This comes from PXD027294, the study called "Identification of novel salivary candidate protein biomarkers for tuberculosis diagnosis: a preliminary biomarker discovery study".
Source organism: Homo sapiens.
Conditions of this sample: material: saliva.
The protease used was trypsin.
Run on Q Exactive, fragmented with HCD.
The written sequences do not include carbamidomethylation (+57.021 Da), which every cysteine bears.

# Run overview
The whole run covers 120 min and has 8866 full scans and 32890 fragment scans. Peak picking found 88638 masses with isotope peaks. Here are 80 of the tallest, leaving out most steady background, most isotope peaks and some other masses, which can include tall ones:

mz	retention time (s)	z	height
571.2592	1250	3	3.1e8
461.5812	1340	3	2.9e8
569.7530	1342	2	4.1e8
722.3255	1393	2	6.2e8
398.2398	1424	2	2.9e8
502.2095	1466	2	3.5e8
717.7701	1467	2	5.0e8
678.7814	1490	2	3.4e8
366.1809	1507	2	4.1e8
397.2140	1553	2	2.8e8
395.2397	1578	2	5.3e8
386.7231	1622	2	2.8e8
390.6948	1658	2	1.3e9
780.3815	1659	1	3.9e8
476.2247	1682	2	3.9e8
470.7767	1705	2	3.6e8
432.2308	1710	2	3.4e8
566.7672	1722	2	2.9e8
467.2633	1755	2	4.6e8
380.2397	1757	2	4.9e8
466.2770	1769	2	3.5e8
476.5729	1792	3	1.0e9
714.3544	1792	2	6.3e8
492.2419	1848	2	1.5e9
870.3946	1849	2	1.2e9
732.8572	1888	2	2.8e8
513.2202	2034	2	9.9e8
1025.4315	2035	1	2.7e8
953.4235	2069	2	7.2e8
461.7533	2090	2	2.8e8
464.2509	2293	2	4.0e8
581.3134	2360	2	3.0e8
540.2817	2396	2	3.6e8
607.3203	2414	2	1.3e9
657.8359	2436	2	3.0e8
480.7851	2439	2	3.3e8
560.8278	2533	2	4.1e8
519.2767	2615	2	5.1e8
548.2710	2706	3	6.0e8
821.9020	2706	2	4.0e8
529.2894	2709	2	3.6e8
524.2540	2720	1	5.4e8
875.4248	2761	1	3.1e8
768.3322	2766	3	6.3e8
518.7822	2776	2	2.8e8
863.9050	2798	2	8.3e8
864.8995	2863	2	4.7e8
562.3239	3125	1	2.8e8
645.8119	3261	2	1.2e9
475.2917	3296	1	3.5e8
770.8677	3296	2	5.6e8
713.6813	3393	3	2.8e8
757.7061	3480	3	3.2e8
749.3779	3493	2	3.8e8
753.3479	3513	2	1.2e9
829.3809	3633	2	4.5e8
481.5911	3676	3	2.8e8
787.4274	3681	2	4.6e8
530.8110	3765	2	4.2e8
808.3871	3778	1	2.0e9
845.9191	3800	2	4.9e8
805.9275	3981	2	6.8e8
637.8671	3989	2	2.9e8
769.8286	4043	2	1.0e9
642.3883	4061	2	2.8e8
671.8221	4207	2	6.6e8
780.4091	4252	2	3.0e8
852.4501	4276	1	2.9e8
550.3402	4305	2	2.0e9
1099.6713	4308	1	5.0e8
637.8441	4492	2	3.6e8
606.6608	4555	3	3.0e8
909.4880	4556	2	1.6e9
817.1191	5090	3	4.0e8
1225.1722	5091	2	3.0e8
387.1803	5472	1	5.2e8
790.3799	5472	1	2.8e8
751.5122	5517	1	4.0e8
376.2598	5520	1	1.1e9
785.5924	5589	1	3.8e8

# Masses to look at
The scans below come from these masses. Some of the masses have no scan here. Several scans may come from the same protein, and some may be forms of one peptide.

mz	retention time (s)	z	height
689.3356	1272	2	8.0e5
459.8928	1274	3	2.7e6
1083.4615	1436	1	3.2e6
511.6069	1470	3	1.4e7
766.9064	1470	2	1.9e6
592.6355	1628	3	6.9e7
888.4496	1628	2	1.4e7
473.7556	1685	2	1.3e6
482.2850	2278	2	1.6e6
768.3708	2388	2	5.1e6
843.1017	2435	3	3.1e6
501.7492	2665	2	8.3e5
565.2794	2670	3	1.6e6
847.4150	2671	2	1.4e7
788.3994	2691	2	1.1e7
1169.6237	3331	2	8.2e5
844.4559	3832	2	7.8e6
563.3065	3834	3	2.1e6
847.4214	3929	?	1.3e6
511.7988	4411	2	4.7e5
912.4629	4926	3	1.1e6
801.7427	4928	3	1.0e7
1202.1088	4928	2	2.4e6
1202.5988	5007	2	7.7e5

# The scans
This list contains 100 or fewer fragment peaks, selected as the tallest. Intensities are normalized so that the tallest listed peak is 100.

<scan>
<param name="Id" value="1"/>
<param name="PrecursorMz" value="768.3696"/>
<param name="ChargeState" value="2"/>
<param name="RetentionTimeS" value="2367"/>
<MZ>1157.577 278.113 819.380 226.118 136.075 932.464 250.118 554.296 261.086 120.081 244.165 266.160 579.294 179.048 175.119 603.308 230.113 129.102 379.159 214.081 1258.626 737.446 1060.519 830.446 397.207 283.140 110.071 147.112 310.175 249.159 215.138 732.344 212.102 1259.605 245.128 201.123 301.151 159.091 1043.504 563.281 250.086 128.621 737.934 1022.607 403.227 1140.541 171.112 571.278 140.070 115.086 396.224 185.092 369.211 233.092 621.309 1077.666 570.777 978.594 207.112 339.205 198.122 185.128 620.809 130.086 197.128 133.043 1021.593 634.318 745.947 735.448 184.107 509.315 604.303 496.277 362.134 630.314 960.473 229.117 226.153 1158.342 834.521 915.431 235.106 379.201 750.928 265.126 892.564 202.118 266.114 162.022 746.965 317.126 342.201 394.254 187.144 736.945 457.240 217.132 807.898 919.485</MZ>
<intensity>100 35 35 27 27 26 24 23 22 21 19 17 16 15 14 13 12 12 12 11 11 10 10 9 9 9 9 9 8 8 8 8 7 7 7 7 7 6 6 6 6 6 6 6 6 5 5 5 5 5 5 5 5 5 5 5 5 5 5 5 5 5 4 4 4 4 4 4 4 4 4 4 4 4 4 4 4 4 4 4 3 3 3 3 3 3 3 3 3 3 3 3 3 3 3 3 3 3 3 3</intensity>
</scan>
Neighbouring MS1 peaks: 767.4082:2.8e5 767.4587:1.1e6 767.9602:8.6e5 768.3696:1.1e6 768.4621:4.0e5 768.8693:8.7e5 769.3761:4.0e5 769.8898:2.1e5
Fragment matches:
175.119,y1
403.227,y3
603.308,y5
732.344,y6
819.380,y7
932.464,y8
1060.519,y9
1157.577,y10
579.294,y10++
1258.626,y11
278.113,b2
379.159,b3
1043.504,y9-NH3
1140.541,y10-NH3
570.777,y10-NH3++
620.809,y11-H2O++
621.309,y11-NH3++
261.086,b2-NH3
362.134,b3-NH3
250.118,a2
198.122,int PQ-CO
201.123,int LS
226.118,int PQ
229.117,int EV
136.075,Y immonium
571.278,y10-NH3++ M+1
Peptide: NYTPQLSEAEVER
Chance of being right: 0.99
Source protein: Neutrophil collagenase (MMP8, P22894)

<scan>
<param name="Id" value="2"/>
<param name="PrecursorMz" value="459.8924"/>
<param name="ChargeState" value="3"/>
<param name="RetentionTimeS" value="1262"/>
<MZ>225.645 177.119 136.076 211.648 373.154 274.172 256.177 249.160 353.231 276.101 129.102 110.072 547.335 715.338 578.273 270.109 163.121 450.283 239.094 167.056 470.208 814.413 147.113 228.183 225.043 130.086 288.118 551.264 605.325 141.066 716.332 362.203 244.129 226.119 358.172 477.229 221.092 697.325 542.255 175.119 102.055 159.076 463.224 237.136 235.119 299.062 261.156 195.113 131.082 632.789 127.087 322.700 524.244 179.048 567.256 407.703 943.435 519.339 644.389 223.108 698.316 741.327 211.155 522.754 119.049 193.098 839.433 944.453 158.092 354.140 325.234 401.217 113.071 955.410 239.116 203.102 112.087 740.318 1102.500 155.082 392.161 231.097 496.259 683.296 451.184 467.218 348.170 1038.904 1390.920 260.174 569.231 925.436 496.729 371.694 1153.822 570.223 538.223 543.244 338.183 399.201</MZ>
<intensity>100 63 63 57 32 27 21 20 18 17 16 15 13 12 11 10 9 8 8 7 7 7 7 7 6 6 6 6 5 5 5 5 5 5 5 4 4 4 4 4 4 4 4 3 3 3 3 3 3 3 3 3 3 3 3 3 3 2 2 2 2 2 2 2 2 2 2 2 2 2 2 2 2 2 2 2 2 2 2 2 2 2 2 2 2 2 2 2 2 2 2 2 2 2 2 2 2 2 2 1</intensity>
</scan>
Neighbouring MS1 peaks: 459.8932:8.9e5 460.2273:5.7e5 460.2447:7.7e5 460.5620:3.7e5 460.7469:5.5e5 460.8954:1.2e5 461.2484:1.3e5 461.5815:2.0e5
Fragment matches:
147.113,y1
261.156,y2
131.082,y2++
362.203,y3
477.229,y4
239.116,y4++
578.273,y5
715.338,y6
358.172,y6++
814.413,y7
407.703,y7++
943.435,y8
522.754,y9++
551.264,y10++
632.789,y11++
129.102,y1-H2O
130.086,y1-NH3
244.129,y2-NH3
697.325,y6-H2O
698.316,y6-NH3
399.201,y7-NH3++
925.436,y8-H2O
463.224,y8-H2O++
542.255,y10-H2O++
249.160,a2
270.109,int GTE-H2O
288.118,int GTE
338.183,int VHT
354.140,int HTD
451.184,int YGTE
102.055,E immonium
110.072,H immonium
136.076,Y immonium
Peptide: LYGTEVHTDTNK
Chance of being right: 0.99
Source protein: Chloride intracellular channel protein 1 (CLIC1, O00299)

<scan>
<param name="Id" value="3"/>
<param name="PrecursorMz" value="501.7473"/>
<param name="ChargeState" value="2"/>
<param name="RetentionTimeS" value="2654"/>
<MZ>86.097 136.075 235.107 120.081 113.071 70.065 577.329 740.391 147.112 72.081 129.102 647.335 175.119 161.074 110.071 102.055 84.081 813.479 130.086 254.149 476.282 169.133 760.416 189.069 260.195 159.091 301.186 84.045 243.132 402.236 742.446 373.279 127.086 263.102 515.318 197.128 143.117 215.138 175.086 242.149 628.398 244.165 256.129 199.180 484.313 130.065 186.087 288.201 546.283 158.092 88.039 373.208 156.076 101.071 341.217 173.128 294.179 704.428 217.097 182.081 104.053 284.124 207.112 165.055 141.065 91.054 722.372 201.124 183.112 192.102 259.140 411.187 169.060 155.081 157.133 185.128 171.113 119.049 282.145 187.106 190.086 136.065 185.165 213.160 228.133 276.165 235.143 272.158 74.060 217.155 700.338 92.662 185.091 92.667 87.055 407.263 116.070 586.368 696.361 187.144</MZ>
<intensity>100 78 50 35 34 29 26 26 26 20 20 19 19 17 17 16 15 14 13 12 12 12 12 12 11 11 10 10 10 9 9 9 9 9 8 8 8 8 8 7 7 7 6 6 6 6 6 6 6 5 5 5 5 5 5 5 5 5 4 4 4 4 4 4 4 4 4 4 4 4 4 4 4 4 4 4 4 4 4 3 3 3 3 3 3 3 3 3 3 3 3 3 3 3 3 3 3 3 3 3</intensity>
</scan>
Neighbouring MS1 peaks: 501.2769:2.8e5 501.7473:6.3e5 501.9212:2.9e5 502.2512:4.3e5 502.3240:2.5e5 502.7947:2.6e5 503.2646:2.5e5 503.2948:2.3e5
Fragment matches:
175.119,y1
276.165,y2
476.282,y4
577.329,y5
740.391,y6
263.102,b2
158.092,y1-NH3
259.140,y2-NH3
88.039,a1
235.107,a2
74.060,T immonium
86.097,L/I immonium
120.081,F immonium
136.075,Y immonium
Peptide: DFYTSITR
Chance of being right: 0.75
Source protein: Heat shock 70 kDa protein 1A (HSPA1A, P0DMV8) (or a close relative), if the peptide is right

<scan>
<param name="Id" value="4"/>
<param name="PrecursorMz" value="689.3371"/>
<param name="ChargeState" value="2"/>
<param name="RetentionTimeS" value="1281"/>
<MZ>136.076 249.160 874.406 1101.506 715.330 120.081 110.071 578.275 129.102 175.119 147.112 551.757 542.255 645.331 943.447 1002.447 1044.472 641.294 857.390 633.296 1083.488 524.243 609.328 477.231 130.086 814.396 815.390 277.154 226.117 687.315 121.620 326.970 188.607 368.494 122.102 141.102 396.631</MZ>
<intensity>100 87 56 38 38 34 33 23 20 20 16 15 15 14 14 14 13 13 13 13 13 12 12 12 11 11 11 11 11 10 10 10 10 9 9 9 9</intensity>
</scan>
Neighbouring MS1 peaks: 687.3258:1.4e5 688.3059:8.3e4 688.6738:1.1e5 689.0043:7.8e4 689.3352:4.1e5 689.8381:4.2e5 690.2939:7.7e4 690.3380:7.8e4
Same neutral mass as scan 2, in a different charge state and at about the same time. The peaks in common include that scan's y1, y4, y5, y6, y7 and y8.
Fragment matches:
147.112,y1
477.231,y4
578.275,y5
715.330,y6
814.396,y7
943.447,y8
1101.506,y10
277.154,b2
129.102,y1-H2O
130.086,y1-NH3
1083.488,y10-H2O
542.255,y10-H2O++
645.331,b6-H2O
249.160,a2
110.071,H immonium
136.076,Y immonium
Peptide: LYGTEVHTDTNK
Chance of being right: 0.99
Source protein: Chloride intracellular channel protein 1 (CLIC1, O00299)

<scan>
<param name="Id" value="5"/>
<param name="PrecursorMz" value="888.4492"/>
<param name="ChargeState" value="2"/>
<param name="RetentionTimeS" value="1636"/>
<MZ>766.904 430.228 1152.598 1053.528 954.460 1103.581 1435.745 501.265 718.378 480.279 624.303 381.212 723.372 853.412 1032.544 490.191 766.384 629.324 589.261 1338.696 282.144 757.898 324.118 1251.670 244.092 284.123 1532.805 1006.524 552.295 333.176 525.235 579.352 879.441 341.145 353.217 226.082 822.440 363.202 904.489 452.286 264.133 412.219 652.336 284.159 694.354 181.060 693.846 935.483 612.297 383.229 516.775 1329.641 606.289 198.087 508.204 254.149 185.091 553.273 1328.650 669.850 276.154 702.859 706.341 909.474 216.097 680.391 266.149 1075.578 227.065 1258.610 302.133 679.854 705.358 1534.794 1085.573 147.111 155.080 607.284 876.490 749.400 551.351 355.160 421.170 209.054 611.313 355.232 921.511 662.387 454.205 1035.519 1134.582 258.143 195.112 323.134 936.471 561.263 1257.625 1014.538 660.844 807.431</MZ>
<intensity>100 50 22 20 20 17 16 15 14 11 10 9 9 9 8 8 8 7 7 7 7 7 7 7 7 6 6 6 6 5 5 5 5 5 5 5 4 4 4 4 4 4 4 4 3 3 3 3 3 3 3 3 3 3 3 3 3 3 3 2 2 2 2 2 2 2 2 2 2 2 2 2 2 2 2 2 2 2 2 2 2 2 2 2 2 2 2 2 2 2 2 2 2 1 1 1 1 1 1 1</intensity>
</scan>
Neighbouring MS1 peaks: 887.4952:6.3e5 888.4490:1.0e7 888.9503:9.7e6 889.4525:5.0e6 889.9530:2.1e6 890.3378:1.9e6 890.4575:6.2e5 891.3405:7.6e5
Fragment matches:
147.111,y1
276.154,y2
333.176,y3
430.228,y4
501.265,y5
629.324,y6
766.384,y7
853.412,y8
954.460,y9
1053.528,y10
1152.598,y11
1251.670,y12
1338.696,y13
669.850,y13++
1435.745,y14
718.378,y14++
1532.805,y15
766.904,y15++
244.092,b2
341.145,b3
525.235,b5
624.303,b6
723.372,b7
822.440,b8
258.143,y2-H2O
412.219,y4-H2O
611.313,y6-H2O
612.297,y6-NH3
1035.519,y10-H2O
1134.582,y11-H2O
660.844,y13-H2O++
757.898,y15-H2O++
226.082,b2-H2O
227.065,b2-NH3
323.134,b3-H2O
324.118,b3-NH3
421.170,b4-NH3
508.204,b5-NH3
606.289,b6-H2O
705.358,b7-H2O
706.341,b7-NH3
1257.625,b12-H2O
1258.610,b12-NH3
1328.650,b13-H2O
1329.641,b13-NH3
216.097,a2
879.441,prec-H2O++
155.080,int PG
185.091,int PS
195.112,int PP
264.133,int PPS-H2O
266.149,int PSV-H2O
282.144,int PPS
284.123,int PGE
284.159,int PSV
355.160,int APGE
381.212,int PPSV
383.229,int PSVV
454.205,int TSHQ
480.279,int PPSVV
579.352,int PPSVVV
Peptide: QDPPSVVVTSHQAPGEK
Chance of being right: 0.99
Source protein: Zinc-alpha-2-glycoprotein (AZGP1, P25311)

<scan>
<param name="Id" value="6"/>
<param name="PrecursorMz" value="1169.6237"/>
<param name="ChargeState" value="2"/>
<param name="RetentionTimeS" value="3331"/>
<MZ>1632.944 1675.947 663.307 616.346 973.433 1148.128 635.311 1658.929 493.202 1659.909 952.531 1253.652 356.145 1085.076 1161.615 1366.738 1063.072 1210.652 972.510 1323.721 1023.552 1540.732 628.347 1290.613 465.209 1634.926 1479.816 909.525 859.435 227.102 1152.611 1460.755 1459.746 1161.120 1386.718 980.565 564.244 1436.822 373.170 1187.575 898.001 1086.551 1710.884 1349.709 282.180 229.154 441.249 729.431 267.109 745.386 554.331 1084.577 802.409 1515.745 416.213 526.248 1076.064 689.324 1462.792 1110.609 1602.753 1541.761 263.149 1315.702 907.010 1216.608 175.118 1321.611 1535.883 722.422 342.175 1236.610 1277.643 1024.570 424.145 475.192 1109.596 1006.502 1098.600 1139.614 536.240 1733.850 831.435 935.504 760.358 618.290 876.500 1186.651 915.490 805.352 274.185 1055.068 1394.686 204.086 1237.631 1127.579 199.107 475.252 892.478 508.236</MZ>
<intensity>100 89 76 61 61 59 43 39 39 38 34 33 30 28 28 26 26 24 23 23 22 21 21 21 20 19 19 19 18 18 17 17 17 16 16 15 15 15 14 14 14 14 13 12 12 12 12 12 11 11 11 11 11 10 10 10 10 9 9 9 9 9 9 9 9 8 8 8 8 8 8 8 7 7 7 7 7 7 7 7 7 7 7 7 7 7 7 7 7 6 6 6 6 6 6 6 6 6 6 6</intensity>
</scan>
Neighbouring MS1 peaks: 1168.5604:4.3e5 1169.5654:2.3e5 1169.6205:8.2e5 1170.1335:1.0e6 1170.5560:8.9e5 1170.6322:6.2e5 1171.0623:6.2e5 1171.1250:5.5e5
Fragment matches:
175.118,y1
628.347,y5
952.531,y8
1023.552,y9
1152.611,y10
1253.652,y11
1366.738,y12
1479.816,y13
1675.947,y15
907.010,y16++
1084.577,y19++
526.248,b5
663.307,b6
760.358,b7
859.435,b8
972.510,b9
1186.651,b11
1315.702,b12
1386.718,b13
1710.884,b16
935.504,y8-NH3
1236.610,y11-NH3
1349.709,y12-NH3
1462.792,y13-NH3
1658.929,y15-NH3
898.001,y16-H2O++
1076.064,y19-NH3++
508.236,b5-H2O
635.311,a6
831.435,a8
1161.120,prec-NH3++
282.180,int APL
356.145,int PEE
493.202,int PEEH
689.324,int PEEHPV
1161.615,prec-NH3++ M+1
Peptide: VAPEEHPVLLTEAPLNPK(carb)ANR
Chance of being right: 0.80
Source protein: Actin, cytoplasmic 2 (ACTG1, P63261) (or a close relative), if the peptide is right

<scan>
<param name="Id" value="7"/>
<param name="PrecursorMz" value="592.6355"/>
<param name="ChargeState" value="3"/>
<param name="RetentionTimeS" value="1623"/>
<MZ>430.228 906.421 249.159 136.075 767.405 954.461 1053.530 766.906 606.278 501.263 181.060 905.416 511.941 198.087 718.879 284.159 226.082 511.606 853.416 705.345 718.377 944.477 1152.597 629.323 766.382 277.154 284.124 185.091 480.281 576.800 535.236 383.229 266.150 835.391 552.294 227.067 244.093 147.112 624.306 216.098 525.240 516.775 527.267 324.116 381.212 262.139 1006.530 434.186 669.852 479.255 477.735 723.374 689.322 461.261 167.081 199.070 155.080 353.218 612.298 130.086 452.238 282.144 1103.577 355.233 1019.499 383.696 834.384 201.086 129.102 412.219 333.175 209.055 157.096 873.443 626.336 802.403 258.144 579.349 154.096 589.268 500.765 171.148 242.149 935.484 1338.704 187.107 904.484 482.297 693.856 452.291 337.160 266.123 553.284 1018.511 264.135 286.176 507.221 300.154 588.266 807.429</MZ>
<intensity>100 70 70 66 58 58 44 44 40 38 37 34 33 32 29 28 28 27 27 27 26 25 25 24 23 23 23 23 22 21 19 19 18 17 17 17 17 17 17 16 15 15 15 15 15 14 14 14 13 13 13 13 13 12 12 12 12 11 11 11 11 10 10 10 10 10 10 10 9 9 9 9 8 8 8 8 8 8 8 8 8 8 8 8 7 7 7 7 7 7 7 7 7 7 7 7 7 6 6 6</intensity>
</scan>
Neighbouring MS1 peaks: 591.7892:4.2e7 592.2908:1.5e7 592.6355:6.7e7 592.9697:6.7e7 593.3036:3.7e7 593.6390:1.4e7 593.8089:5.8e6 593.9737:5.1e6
The same neutral mass as scan 5, at another charge and at about the same time. Recurring here: scan 5's y8, y9, y10, y11, y13, y13++, y14++ and y15++.
Fragment matches:
147.112,y1
333.175,y3
430.228,y4
501.263,y5
629.323,y6
766.382,y7
383.696,y7++
853.416,y8
954.461,y9
477.735,y9++
1053.530,y10
527.267,y10++
1152.597,y11
576.800,y11++
626.336,y12++
1338.704,y13
669.852,y13++
718.377,y14++
479.255,y14+++
766.906,y15++
511.606,y15+++
244.093,b2
723.374,b7
129.102,y1-H2O
130.086,y1-NH3
258.144,y2-H2O
412.219,y4-H2O
612.298,y6-NH3
226.082,b2-H2O
227.067,b2-NH3
324.116,b3-NH3
507.221,b5-H2O
216.098,a2
155.080,int PG
157.096,int PS-CO
167.081,int PS-H2O
185.091,int PS
187.107,int SV
264.135,int PPS-H2O
266.123,int HQ
266.150,int PSV-H2O
282.144,int PPS
284.124,int PGE
284.159,int PSV
286.176,int SVV
337.160,int HQA
381.212,int PPSV
383.229,int PSVV
480.281,int PPSVV
482.297,int PSVVV
579.349,int PPSVVV
511.941,y15+++ M+1
718.879,y14++ M+1
767.405,y15++ M+1
Peptide: QDPPSVVVTSHQAPGEK
Chance of being right: 0.99
Source protein: Zinc-alpha-2-glycoprotein (AZGP1, P25311)
Probable second peptide in the scan: YLAEVATGDDK/2 at m/z 591.29, with y2 262.139, b2 277.154, y4 434.186, y5 535.236, y8 834.384, y9 905.416

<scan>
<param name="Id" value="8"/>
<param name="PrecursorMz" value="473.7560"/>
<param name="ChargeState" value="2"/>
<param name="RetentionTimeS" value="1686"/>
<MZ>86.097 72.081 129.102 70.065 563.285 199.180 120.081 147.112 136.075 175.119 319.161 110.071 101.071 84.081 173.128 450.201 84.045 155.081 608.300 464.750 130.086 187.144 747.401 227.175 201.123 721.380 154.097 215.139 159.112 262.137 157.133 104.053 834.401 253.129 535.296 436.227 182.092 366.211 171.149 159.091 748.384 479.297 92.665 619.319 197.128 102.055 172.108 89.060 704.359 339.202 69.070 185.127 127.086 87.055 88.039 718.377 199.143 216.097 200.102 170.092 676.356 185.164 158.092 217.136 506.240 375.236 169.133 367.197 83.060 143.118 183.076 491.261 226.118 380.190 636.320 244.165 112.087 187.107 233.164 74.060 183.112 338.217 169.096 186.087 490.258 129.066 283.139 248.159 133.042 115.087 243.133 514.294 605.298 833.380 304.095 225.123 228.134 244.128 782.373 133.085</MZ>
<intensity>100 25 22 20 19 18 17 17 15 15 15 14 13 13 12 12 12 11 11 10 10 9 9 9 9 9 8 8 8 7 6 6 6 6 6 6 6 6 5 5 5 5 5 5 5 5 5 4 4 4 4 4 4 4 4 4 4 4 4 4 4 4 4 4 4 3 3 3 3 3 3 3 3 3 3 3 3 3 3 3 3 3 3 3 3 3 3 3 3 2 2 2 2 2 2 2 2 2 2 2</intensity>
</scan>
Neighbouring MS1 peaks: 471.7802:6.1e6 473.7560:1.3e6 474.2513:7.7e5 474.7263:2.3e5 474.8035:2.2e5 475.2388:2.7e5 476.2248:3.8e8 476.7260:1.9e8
Fragment matches:
147.112,y1
262.137,y2
319.161,y3
450.201,y4
563.285,y5
747.401,y7
200.102,b2
129.102,y1-H2O
130.086,y1-NH3
244.128,y2-H2O
182.092,b2-H2O
183.076,b2-NH3
253.129,b3-H2O
366.211,b4-H2O
367.197,b4-NH3
479.297,b5-H2O
101.071,a1
172.108,a2
464.750,prec-H2O++
304.095,int MGD
84.045,Q-NH3 immonium
84.081,K-NH3 immonium
86.097,L/I immonium
88.039,D immonium
104.053,M immonium
Peptide: QAAILMGDK
Chance of being right: 0.99
Source protein: Heat shock 70 kDa protein 1A (HSPA1A, P0DMV8) (or a close relative)

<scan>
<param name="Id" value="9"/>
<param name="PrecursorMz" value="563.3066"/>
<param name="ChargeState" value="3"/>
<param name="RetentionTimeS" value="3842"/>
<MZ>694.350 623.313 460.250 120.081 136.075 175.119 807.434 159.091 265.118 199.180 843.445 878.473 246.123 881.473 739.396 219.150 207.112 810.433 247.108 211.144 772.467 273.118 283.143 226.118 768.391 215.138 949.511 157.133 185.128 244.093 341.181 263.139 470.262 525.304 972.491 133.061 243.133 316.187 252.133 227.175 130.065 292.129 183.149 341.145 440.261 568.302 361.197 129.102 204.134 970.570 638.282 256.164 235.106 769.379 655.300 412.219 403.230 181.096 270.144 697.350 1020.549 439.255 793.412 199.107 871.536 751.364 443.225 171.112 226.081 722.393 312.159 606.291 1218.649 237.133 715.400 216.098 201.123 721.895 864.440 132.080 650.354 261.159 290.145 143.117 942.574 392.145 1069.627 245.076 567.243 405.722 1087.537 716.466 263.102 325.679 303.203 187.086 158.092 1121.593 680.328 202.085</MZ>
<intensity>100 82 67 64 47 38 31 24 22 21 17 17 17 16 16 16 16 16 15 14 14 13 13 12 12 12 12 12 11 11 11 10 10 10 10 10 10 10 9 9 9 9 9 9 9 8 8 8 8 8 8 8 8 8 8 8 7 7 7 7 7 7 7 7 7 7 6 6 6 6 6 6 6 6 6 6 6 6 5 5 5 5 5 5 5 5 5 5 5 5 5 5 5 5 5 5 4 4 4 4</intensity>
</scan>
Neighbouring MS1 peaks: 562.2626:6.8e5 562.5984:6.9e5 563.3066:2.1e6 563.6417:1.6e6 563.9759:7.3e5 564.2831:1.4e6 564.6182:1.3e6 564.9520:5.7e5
Fragment matches:
175.119,y1
290.145,y2
403.230,y3
460.250,y4
623.313,y5
312.159,y5++
694.350,y6
807.434,y7
878.473,y8
949.511,y9
1020.549,y10
1121.593,y11
1218.649,y12
227.175,b2
470.262,b4
739.396,b7
810.433,b8
881.473,b9
158.092,y1-NH3
273.118,y2-NH3
443.225,y4-NH3
606.291,y5-NH3
650.354,b6-H2O
793.412,b8-NH3
864.440,b9-NH3
199.180,a2
143.117,int GL-CO
157.133,int AI-CO
171.112,int GL
181.096,int PT-H2O
185.128,int AI
199.107,int PT
207.112,int AY-CO
216.098,int NE-CO
226.081,int NE-H2O
235.106,int AY
244.093,int NE
252.133,int PTA-H2O
256.164,int AAI
270.144,int PTA
292.129,int AYG
341.145,int NEP
341.181,int PTAA
412.219,int PTAAA
525.304,int PTAAAI
136.075,Y immonium
Peptide: IINEPTAAAIAYGLDR
Chance of being right: 0.99
Source protein: Heat shock 70 kDa protein 1A (HSPA1A, P0DMV8) (or a close relative)

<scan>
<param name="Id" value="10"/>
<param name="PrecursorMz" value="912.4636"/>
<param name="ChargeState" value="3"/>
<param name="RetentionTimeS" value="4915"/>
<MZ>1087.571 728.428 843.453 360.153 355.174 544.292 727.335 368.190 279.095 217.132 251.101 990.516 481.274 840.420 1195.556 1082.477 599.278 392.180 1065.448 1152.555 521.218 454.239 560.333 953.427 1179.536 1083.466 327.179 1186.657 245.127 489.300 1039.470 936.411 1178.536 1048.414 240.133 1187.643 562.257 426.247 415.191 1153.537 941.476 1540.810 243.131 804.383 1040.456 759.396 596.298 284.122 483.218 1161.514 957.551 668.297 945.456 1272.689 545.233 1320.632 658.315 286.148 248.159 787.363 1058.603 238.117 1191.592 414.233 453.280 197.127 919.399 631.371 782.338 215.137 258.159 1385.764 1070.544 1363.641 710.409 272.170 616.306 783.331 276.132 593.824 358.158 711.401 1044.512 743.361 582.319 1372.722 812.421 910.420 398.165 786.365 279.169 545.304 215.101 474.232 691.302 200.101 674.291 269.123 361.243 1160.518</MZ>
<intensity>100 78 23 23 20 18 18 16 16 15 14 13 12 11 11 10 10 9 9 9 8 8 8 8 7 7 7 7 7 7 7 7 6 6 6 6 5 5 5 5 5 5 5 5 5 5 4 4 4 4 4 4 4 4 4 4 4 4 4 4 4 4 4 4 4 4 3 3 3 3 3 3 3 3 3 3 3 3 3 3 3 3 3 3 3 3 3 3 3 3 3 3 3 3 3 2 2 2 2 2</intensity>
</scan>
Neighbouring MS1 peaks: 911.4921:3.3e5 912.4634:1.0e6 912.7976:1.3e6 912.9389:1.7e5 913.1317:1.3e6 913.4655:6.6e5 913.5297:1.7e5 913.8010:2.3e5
Fragment matches:
248.159,y2
361.243,y3
489.300,y4
560.333,y5
631.371,y6
728.428,y7
843.453,y8
990.516,y9
1087.571,y10
544.292,y10++
1186.657,y11
593.824,y11++
1372.722,y12
1540.810,y14
279.095,b2
392.180,b3
521.218,b4
668.297,b5
782.338,b6
953.427,b7
1082.477,b8
1195.556,b9
1363.641,b11
710.409,y7-H2O
711.401,y7-NH3
1070.544,y10-NH3
936.411,b7-NH3
1065.448,b8-NH3
1178.536,b9-NH3
1179.536,b20-NH3++
251.101,a2
197.127,int VP
200.101,int AQ
215.137,int IT
217.132,int PF-CO
240.133,int PAA
243.131,int IE
245.127,int PF
284.122,int DPA
286.148,int NK(carb)
355.174,int PAW
360.153,int PFD
368.190,int PAAQ
414.233,int K(carb)EI
415.191,int NK(carb)E
454.239,int PAWV
481.274,int PAAQI
562.257,int EFNK(carb)
582.319,int PAAQIT
599.278,int PFDPAA
Peptide: DYIEFNK(carb)EIPAWVPFDPAAQITK
Chance of being right: 0.90
Source protein: Zinc-alpha-2-glycoprotein (AZGP1, P25311)

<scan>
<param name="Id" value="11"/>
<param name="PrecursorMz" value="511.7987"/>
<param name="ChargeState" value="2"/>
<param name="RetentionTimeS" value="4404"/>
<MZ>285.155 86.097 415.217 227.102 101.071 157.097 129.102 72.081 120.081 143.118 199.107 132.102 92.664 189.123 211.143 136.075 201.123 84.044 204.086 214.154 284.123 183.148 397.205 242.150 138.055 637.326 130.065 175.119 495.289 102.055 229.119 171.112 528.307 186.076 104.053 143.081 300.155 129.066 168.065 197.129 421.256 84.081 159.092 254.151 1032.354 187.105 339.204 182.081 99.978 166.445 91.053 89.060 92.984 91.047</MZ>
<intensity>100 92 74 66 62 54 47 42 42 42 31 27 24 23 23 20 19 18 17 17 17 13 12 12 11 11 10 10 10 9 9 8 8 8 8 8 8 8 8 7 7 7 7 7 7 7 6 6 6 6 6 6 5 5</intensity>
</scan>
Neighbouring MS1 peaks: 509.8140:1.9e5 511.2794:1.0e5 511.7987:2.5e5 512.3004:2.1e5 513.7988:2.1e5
Fragment matches:
132.102,y1
189.123,y2
415.217,y4
528.307,y5
157.097,b2
285.155,b3
495.289,b5
171.112,y2-H2O
300.155,y3-H2O
397.205,y4-H2O
129.102,a2
183.148,int IP-CO
199.107,int PE-CO
211.143,int IP
214.154,int QI-CO
227.102,int PE
242.150,int QI
284.123,int PEG
339.204,int QIP
72.081,V immonium
84.044,E-H2O immonium
86.097,L/I immonium
101.071,Q immonium
102.055,E immonium
Peptide: GVQIPLPEGI
Chance of being right: 0.99
Source protein: Phospholipid transfer protein (PLTP, P55058)

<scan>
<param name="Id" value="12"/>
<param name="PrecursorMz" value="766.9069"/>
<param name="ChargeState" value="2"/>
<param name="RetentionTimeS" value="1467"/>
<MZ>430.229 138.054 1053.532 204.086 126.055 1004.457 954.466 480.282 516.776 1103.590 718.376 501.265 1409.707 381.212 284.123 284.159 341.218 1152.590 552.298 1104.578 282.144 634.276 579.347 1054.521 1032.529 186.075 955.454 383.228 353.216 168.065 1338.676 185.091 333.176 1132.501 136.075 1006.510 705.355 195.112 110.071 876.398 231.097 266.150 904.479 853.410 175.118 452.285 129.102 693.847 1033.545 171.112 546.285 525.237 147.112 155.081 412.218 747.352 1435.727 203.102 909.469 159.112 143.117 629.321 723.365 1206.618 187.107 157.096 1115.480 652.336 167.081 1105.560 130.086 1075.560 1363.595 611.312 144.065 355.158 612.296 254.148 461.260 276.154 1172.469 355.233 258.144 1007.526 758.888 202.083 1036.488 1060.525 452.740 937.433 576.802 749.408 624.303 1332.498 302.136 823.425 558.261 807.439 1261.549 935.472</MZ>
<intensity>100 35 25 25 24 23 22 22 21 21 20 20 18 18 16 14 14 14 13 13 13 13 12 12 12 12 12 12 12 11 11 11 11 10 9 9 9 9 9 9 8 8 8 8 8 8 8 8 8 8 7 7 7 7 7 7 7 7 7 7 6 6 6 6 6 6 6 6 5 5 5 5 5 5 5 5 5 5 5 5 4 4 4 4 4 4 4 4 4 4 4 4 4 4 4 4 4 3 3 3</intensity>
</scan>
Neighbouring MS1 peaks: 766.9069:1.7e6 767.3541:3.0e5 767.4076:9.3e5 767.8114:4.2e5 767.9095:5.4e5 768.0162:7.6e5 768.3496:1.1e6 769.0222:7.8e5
Against scan 5, this peptide measures about 243.08 Da lighter. Shared peaks include that scan's y6, y8, y9, y10, y11, y13, y14 and y14++. Moved by the same mass: that scan's b5 to 282.144 (b3 here), b6 to 381.212 (b4 here), b7 to 480.282 (b5 here), b8 to 579.347 (b6 here).
Fragment matches:
147.112,y1
276.154,y2
333.176,y3
430.229,y4
501.265,y5
629.321,y6
853.410,y8
954.466,y9
1053.532,y10
1152.590,y11
576.802,y11++
1338.676,y13
1435.727,y14
718.376,y14++
195.112,b2
282.144,b3
381.212,b4
480.282,b5
579.347,b6
904.479,b9
452.740,b9++
1032.529,b10
516.776,b10++
1103.590,b11
552.298,b11++
693.847,b14++
129.102,y1-H2O
130.086,y1-NH3
258.144,y2-H2O
412.218,y4-H2O
611.312,y6-H2O
612.296,y6-NH3
937.433,y9-NH3
1036.488,y10-NH3
749.408,b8-H2O
254.148,a3
353.216,a4
452.285,a5
155.081,int PG
157.096,int PS-CO
159.112,int SV-CO
167.081,int PS-H2O
185.091,int PS
187.107,int SV
266.150,int PSV-H2O
284.123,int PGE
284.159,int PSV
355.158,int APGE
383.228,int PSVV
110.071,H immonium
Peptide: PPSVVVTSHQAPGEK
Chance of being right: 0.99
Source protein: Zinc-alpha-2-glycoprotein (AZGP1, P25311)

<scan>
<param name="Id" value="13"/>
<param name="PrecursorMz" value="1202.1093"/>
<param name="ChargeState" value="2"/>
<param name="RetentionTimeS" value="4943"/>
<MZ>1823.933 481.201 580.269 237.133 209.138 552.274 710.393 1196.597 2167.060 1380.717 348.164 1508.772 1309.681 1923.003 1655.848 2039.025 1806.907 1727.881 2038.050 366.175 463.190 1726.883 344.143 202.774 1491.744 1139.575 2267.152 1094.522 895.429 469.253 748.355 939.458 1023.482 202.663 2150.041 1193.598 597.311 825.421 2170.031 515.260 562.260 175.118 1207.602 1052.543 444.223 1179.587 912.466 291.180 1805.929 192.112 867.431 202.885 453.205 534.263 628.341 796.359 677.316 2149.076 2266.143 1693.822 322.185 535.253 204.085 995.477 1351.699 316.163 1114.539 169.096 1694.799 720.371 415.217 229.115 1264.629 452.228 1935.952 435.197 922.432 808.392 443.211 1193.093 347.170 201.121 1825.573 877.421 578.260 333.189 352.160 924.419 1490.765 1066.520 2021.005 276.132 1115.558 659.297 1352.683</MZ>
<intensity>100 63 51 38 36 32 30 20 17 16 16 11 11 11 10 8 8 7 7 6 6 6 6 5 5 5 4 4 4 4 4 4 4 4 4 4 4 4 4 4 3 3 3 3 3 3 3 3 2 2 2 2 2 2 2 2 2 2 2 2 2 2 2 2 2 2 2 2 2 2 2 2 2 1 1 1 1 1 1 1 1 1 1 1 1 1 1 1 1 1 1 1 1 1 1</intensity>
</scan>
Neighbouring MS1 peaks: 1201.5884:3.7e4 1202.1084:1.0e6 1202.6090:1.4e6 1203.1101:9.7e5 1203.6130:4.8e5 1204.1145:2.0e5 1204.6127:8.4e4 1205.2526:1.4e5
Fragment matches:
175.118,y1
322.185,y2
469.253,y3
597.311,y4
710.393,y5
825.421,y6
939.458,y7
1052.543,y8
1139.575,y9
1196.597,y10
1309.681,y11
1380.717,y12
1508.772,y13
1655.848,y14
1726.883,y15
1823.933,y16
912.466,y16++
1923.003,y17
2167.060,y19
2266.143,y20
237.133,b2
366.175,b3
481.201,b4
580.269,b5
677.316,b6
748.355,b7
895.429,b8
1023.482,b9
1094.522,b10
1207.602,b11
1264.629,b12
1693.822,b16
1806.907,b17
452.228,y3-NH3
808.392,y6-NH3
922.432,y7-NH3
1490.765,y13-H2O
1491.744,y13-NH3
1805.929,y16-H2O
2021.005,y18-NH3
2149.076,y19-H2O
2150.041,y19-NH3
348.164,b3-H2O
463.190,b4-H2O
562.260,b5-H2O
877.421,b8-H2O
209.138,a2
453.205,a4
552.274,a5
867.431,a8
1066.520,a10
1193.093,prec-H2O++
1193.598,prec-NH3++
169.096,int PA
201.121,int SL
229.115,int VE
276.132,int FQ
316.163,int PAF
344.143,int VED
347.170,int AFQ
443.211,int VEDV
444.223,int PAFQ
515.260,int PAFQA
628.341,int PAFQAL
1727.881,y15 M+1
2267.152,y20 M+1
Peptide: HVEDVPAFQALGSLNDLQFFR
Chance of being right: 0.99
Source protein: Zinc-alpha-2-glycoprotein (AZGP1, P25311)

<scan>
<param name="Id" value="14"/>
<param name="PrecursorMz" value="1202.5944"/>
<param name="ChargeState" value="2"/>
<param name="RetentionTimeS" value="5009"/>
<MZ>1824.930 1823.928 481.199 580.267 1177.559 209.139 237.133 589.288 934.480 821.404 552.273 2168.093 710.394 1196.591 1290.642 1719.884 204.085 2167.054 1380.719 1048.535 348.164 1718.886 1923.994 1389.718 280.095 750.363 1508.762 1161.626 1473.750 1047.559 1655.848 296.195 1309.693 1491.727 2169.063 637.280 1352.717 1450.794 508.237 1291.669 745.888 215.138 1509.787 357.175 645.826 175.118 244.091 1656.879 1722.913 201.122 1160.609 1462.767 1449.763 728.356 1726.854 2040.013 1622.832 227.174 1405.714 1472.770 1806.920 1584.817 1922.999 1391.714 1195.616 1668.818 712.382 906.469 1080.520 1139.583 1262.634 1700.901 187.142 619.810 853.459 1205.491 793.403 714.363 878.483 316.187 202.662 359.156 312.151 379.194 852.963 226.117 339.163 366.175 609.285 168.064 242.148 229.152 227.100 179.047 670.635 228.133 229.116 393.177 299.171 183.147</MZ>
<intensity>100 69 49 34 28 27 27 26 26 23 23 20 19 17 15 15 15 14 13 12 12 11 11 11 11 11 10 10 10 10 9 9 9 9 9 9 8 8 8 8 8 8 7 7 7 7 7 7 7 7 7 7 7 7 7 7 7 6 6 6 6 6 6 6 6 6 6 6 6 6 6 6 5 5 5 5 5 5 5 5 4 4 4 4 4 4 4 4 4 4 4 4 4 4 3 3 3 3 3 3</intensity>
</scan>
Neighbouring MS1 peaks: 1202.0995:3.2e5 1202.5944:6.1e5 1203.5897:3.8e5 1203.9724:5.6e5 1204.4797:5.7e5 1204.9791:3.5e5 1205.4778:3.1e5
Fragment matches:
175.118,y1
710.394,y5
1139.583,y9
1196.591,y10
1309.693,y11
1380.719,y12
1508.762,y13
1655.848,y14
1726.854,y15
1823.928,y16
1922.999,y17
2167.054,y19
237.133,b2
366.175,b3
481.199,b4
580.267,b5
1806.920,b17
1291.669,y11-H2O
1491.727,y13-NH3
745.888,y13-H2O++
348.164,b3-H2O
209.139,a2
552.273,a5
242.148,int ALG
312.151,int DVP
357.175,int DLQ
1824.930,y16 M+1
1923.994,y17 M+1
Peptide: HVEDVPAFQALGSLNDLQFFR with an M+1 precursor
Chance of being right: 0.90
Source protein: Zinc-alpha-2-glycoprotein (AZGP1, P25311)

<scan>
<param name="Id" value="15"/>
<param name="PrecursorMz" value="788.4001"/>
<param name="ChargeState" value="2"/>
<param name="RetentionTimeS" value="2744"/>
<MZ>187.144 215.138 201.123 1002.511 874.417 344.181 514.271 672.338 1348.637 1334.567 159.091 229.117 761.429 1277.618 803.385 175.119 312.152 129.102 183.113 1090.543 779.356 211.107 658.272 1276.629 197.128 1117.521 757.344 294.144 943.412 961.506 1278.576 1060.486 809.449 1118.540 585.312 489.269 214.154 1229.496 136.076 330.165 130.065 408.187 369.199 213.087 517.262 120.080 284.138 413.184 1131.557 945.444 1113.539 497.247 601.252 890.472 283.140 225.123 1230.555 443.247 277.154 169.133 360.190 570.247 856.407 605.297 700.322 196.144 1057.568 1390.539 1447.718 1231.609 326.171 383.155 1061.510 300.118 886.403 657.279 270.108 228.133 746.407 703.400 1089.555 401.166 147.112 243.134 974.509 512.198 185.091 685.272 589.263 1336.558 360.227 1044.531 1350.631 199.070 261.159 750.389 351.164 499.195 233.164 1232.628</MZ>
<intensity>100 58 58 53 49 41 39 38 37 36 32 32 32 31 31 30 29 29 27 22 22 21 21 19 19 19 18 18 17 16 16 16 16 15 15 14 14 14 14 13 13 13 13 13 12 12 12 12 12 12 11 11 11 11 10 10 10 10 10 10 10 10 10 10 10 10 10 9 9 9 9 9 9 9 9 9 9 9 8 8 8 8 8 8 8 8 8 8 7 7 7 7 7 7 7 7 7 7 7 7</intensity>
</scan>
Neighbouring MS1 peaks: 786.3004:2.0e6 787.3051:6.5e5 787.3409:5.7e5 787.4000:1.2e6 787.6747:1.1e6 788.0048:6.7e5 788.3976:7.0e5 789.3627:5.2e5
Fragment matches:
175.119,y1
761.429,y6
890.472,y7
961.506,y8
1090.543,y9
1276.629,y10
1447.718,y11
408.187,b6++
283.140,b2-NH3
497.247,b8-H2O++
136.076,Y immonium
159.091,W immonium
Peptide: QK(carb)WEAEPVYVQR
Chance of being right: 0.20
Not ruled out: (carb)-QKWEAEPVYVQR, probability 0.20
Source protein: Zinc-alpha-2-glycoprotein (AZGP1, P25311), if the peptide is right

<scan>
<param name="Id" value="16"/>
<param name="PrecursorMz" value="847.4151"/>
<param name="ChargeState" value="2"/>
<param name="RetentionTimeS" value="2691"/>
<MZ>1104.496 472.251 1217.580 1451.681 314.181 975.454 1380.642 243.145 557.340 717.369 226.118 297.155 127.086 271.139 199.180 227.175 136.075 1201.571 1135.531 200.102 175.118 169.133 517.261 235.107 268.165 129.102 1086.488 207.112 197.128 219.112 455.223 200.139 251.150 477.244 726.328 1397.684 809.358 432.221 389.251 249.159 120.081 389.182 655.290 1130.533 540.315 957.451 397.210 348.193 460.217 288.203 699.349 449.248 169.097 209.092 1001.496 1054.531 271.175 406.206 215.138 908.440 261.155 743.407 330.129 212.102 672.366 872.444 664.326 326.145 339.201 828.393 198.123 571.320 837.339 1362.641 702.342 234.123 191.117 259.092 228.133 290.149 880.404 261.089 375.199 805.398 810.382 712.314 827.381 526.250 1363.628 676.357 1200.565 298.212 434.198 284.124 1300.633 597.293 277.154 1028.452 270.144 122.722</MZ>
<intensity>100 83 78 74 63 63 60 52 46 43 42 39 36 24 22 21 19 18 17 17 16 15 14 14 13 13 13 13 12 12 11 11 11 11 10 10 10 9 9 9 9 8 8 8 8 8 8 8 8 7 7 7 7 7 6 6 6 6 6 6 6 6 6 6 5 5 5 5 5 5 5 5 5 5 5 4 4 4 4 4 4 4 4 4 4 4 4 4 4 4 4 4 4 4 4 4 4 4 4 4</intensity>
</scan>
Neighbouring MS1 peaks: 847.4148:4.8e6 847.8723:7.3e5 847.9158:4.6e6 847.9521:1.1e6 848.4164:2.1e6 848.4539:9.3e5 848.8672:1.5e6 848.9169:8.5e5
Fragment matches:
175.118,y1
288.203,y2
389.251,y3
557.340,y5
717.369,y6
975.454,y8
1104.496,y9
1217.580,y10
1380.642,y11
1451.681,y12
243.145,b2
314.181,b3
477.244,b4
271.175,y2-NH3
540.315,y5-NH3
828.393,y7-H2O
957.451,y8-H2O
1086.488,y9-H2O
1362.641,y11-H2O
1363.628,y11-NH3
226.118,b2-NH3
297.155,b3-NH3
460.217,b4-NH3
702.342,b6-NH3
449.248,a4
169.097,int PA
197.128,int TL-H2O
207.112,int AY-CO
215.138,int TL
235.107,int AY
249.159,int YL-CO
259.092,int EE
270.144,int PAT
277.154,int YL
348.193,int AYL
406.206,int K(carb)AY
136.075,Y immonium
Peptide: AK(carb)AYLEEECPATLR
Chance of being right: 0.85
Not ruled out: (carb)-AKAYLEEECPATLR, probability 0.05
Source protein: Zinc-alpha-2-glycoprotein (AZGP1, P25311)

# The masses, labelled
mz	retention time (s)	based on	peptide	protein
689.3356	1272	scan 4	LYGTEVHTDTNK	CLIC1
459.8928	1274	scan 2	LYGTEVHTDTNK	CLIC1
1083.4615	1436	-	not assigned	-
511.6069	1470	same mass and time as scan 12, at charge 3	PPSVVVTSHQAPGEK	AZGP1
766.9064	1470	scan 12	PPSVVVTSHQAPGEK	AZGP1
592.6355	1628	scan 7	QDPPSVVVTSHQAPGEK	AZGP1
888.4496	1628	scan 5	QDPPSVVVTSHQAPGEK	AZGP1
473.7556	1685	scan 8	QAAILMGDK	HSPA1A (or a close relative)
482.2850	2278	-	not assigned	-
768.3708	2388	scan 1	NYTPQLSEAEVER	MMP8
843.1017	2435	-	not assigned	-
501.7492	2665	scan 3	DFYTSITR (uncertain)	HSPA1A (or a close relative), if the peptide is right
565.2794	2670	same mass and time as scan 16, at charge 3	AK(carb)AYLEEECPATLR (site uncertain)	AZGP1
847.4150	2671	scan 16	AK(carb)AYLEEECPATLR (site uncertain)	AZGP1
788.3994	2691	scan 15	QK(carb)WEAEPVYVQR (only a guess)	AZGP1, if the peptide is right
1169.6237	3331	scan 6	VAPEEHPVLLTEAPLNPK(carb)ANR (uncertain)	ACTG1 (or a close relative), if the peptide is right
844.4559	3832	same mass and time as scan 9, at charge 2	IINEPTAAAIAYGLDR	HSPA1A (or a close relative)
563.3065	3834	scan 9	IINEPTAAAIAYGLDR	HSPA1A (or a close relative)
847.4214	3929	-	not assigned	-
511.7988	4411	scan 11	GVQIPLPEGI	PLTP
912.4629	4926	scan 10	DYIEFNK(carb)EIPAWVPFDPAAQITK	AZGP1
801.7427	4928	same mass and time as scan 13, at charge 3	HVEDVPAFQALGSLNDLQFFR	AZGP1
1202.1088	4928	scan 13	HVEDVPAFQALGSLNDLQFFR	AZGP1
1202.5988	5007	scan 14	HVEDVPAFQALGSLNDLQFFR with an M+1 precursor	AZGP1

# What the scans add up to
- Scans 5, 7, 10, 12, 13, 14 and 16: 5 peptides of Zinc-alpha-2-glycoprotein (AZGP1, P25311). These scans cover residues 40-60, 143-165, 178-191 and 204-220 of its 298 residues. Scan 15 may belong here too.
- Scans 8 and 9: 2 peptides of Heat shock 70 kDa protein 1A (HSPA1A, P0DMV8). These scans cover residues 172-187 and 376-384 of its 641 residues. Each could also come from a close relative. Scan 3 may belong here too.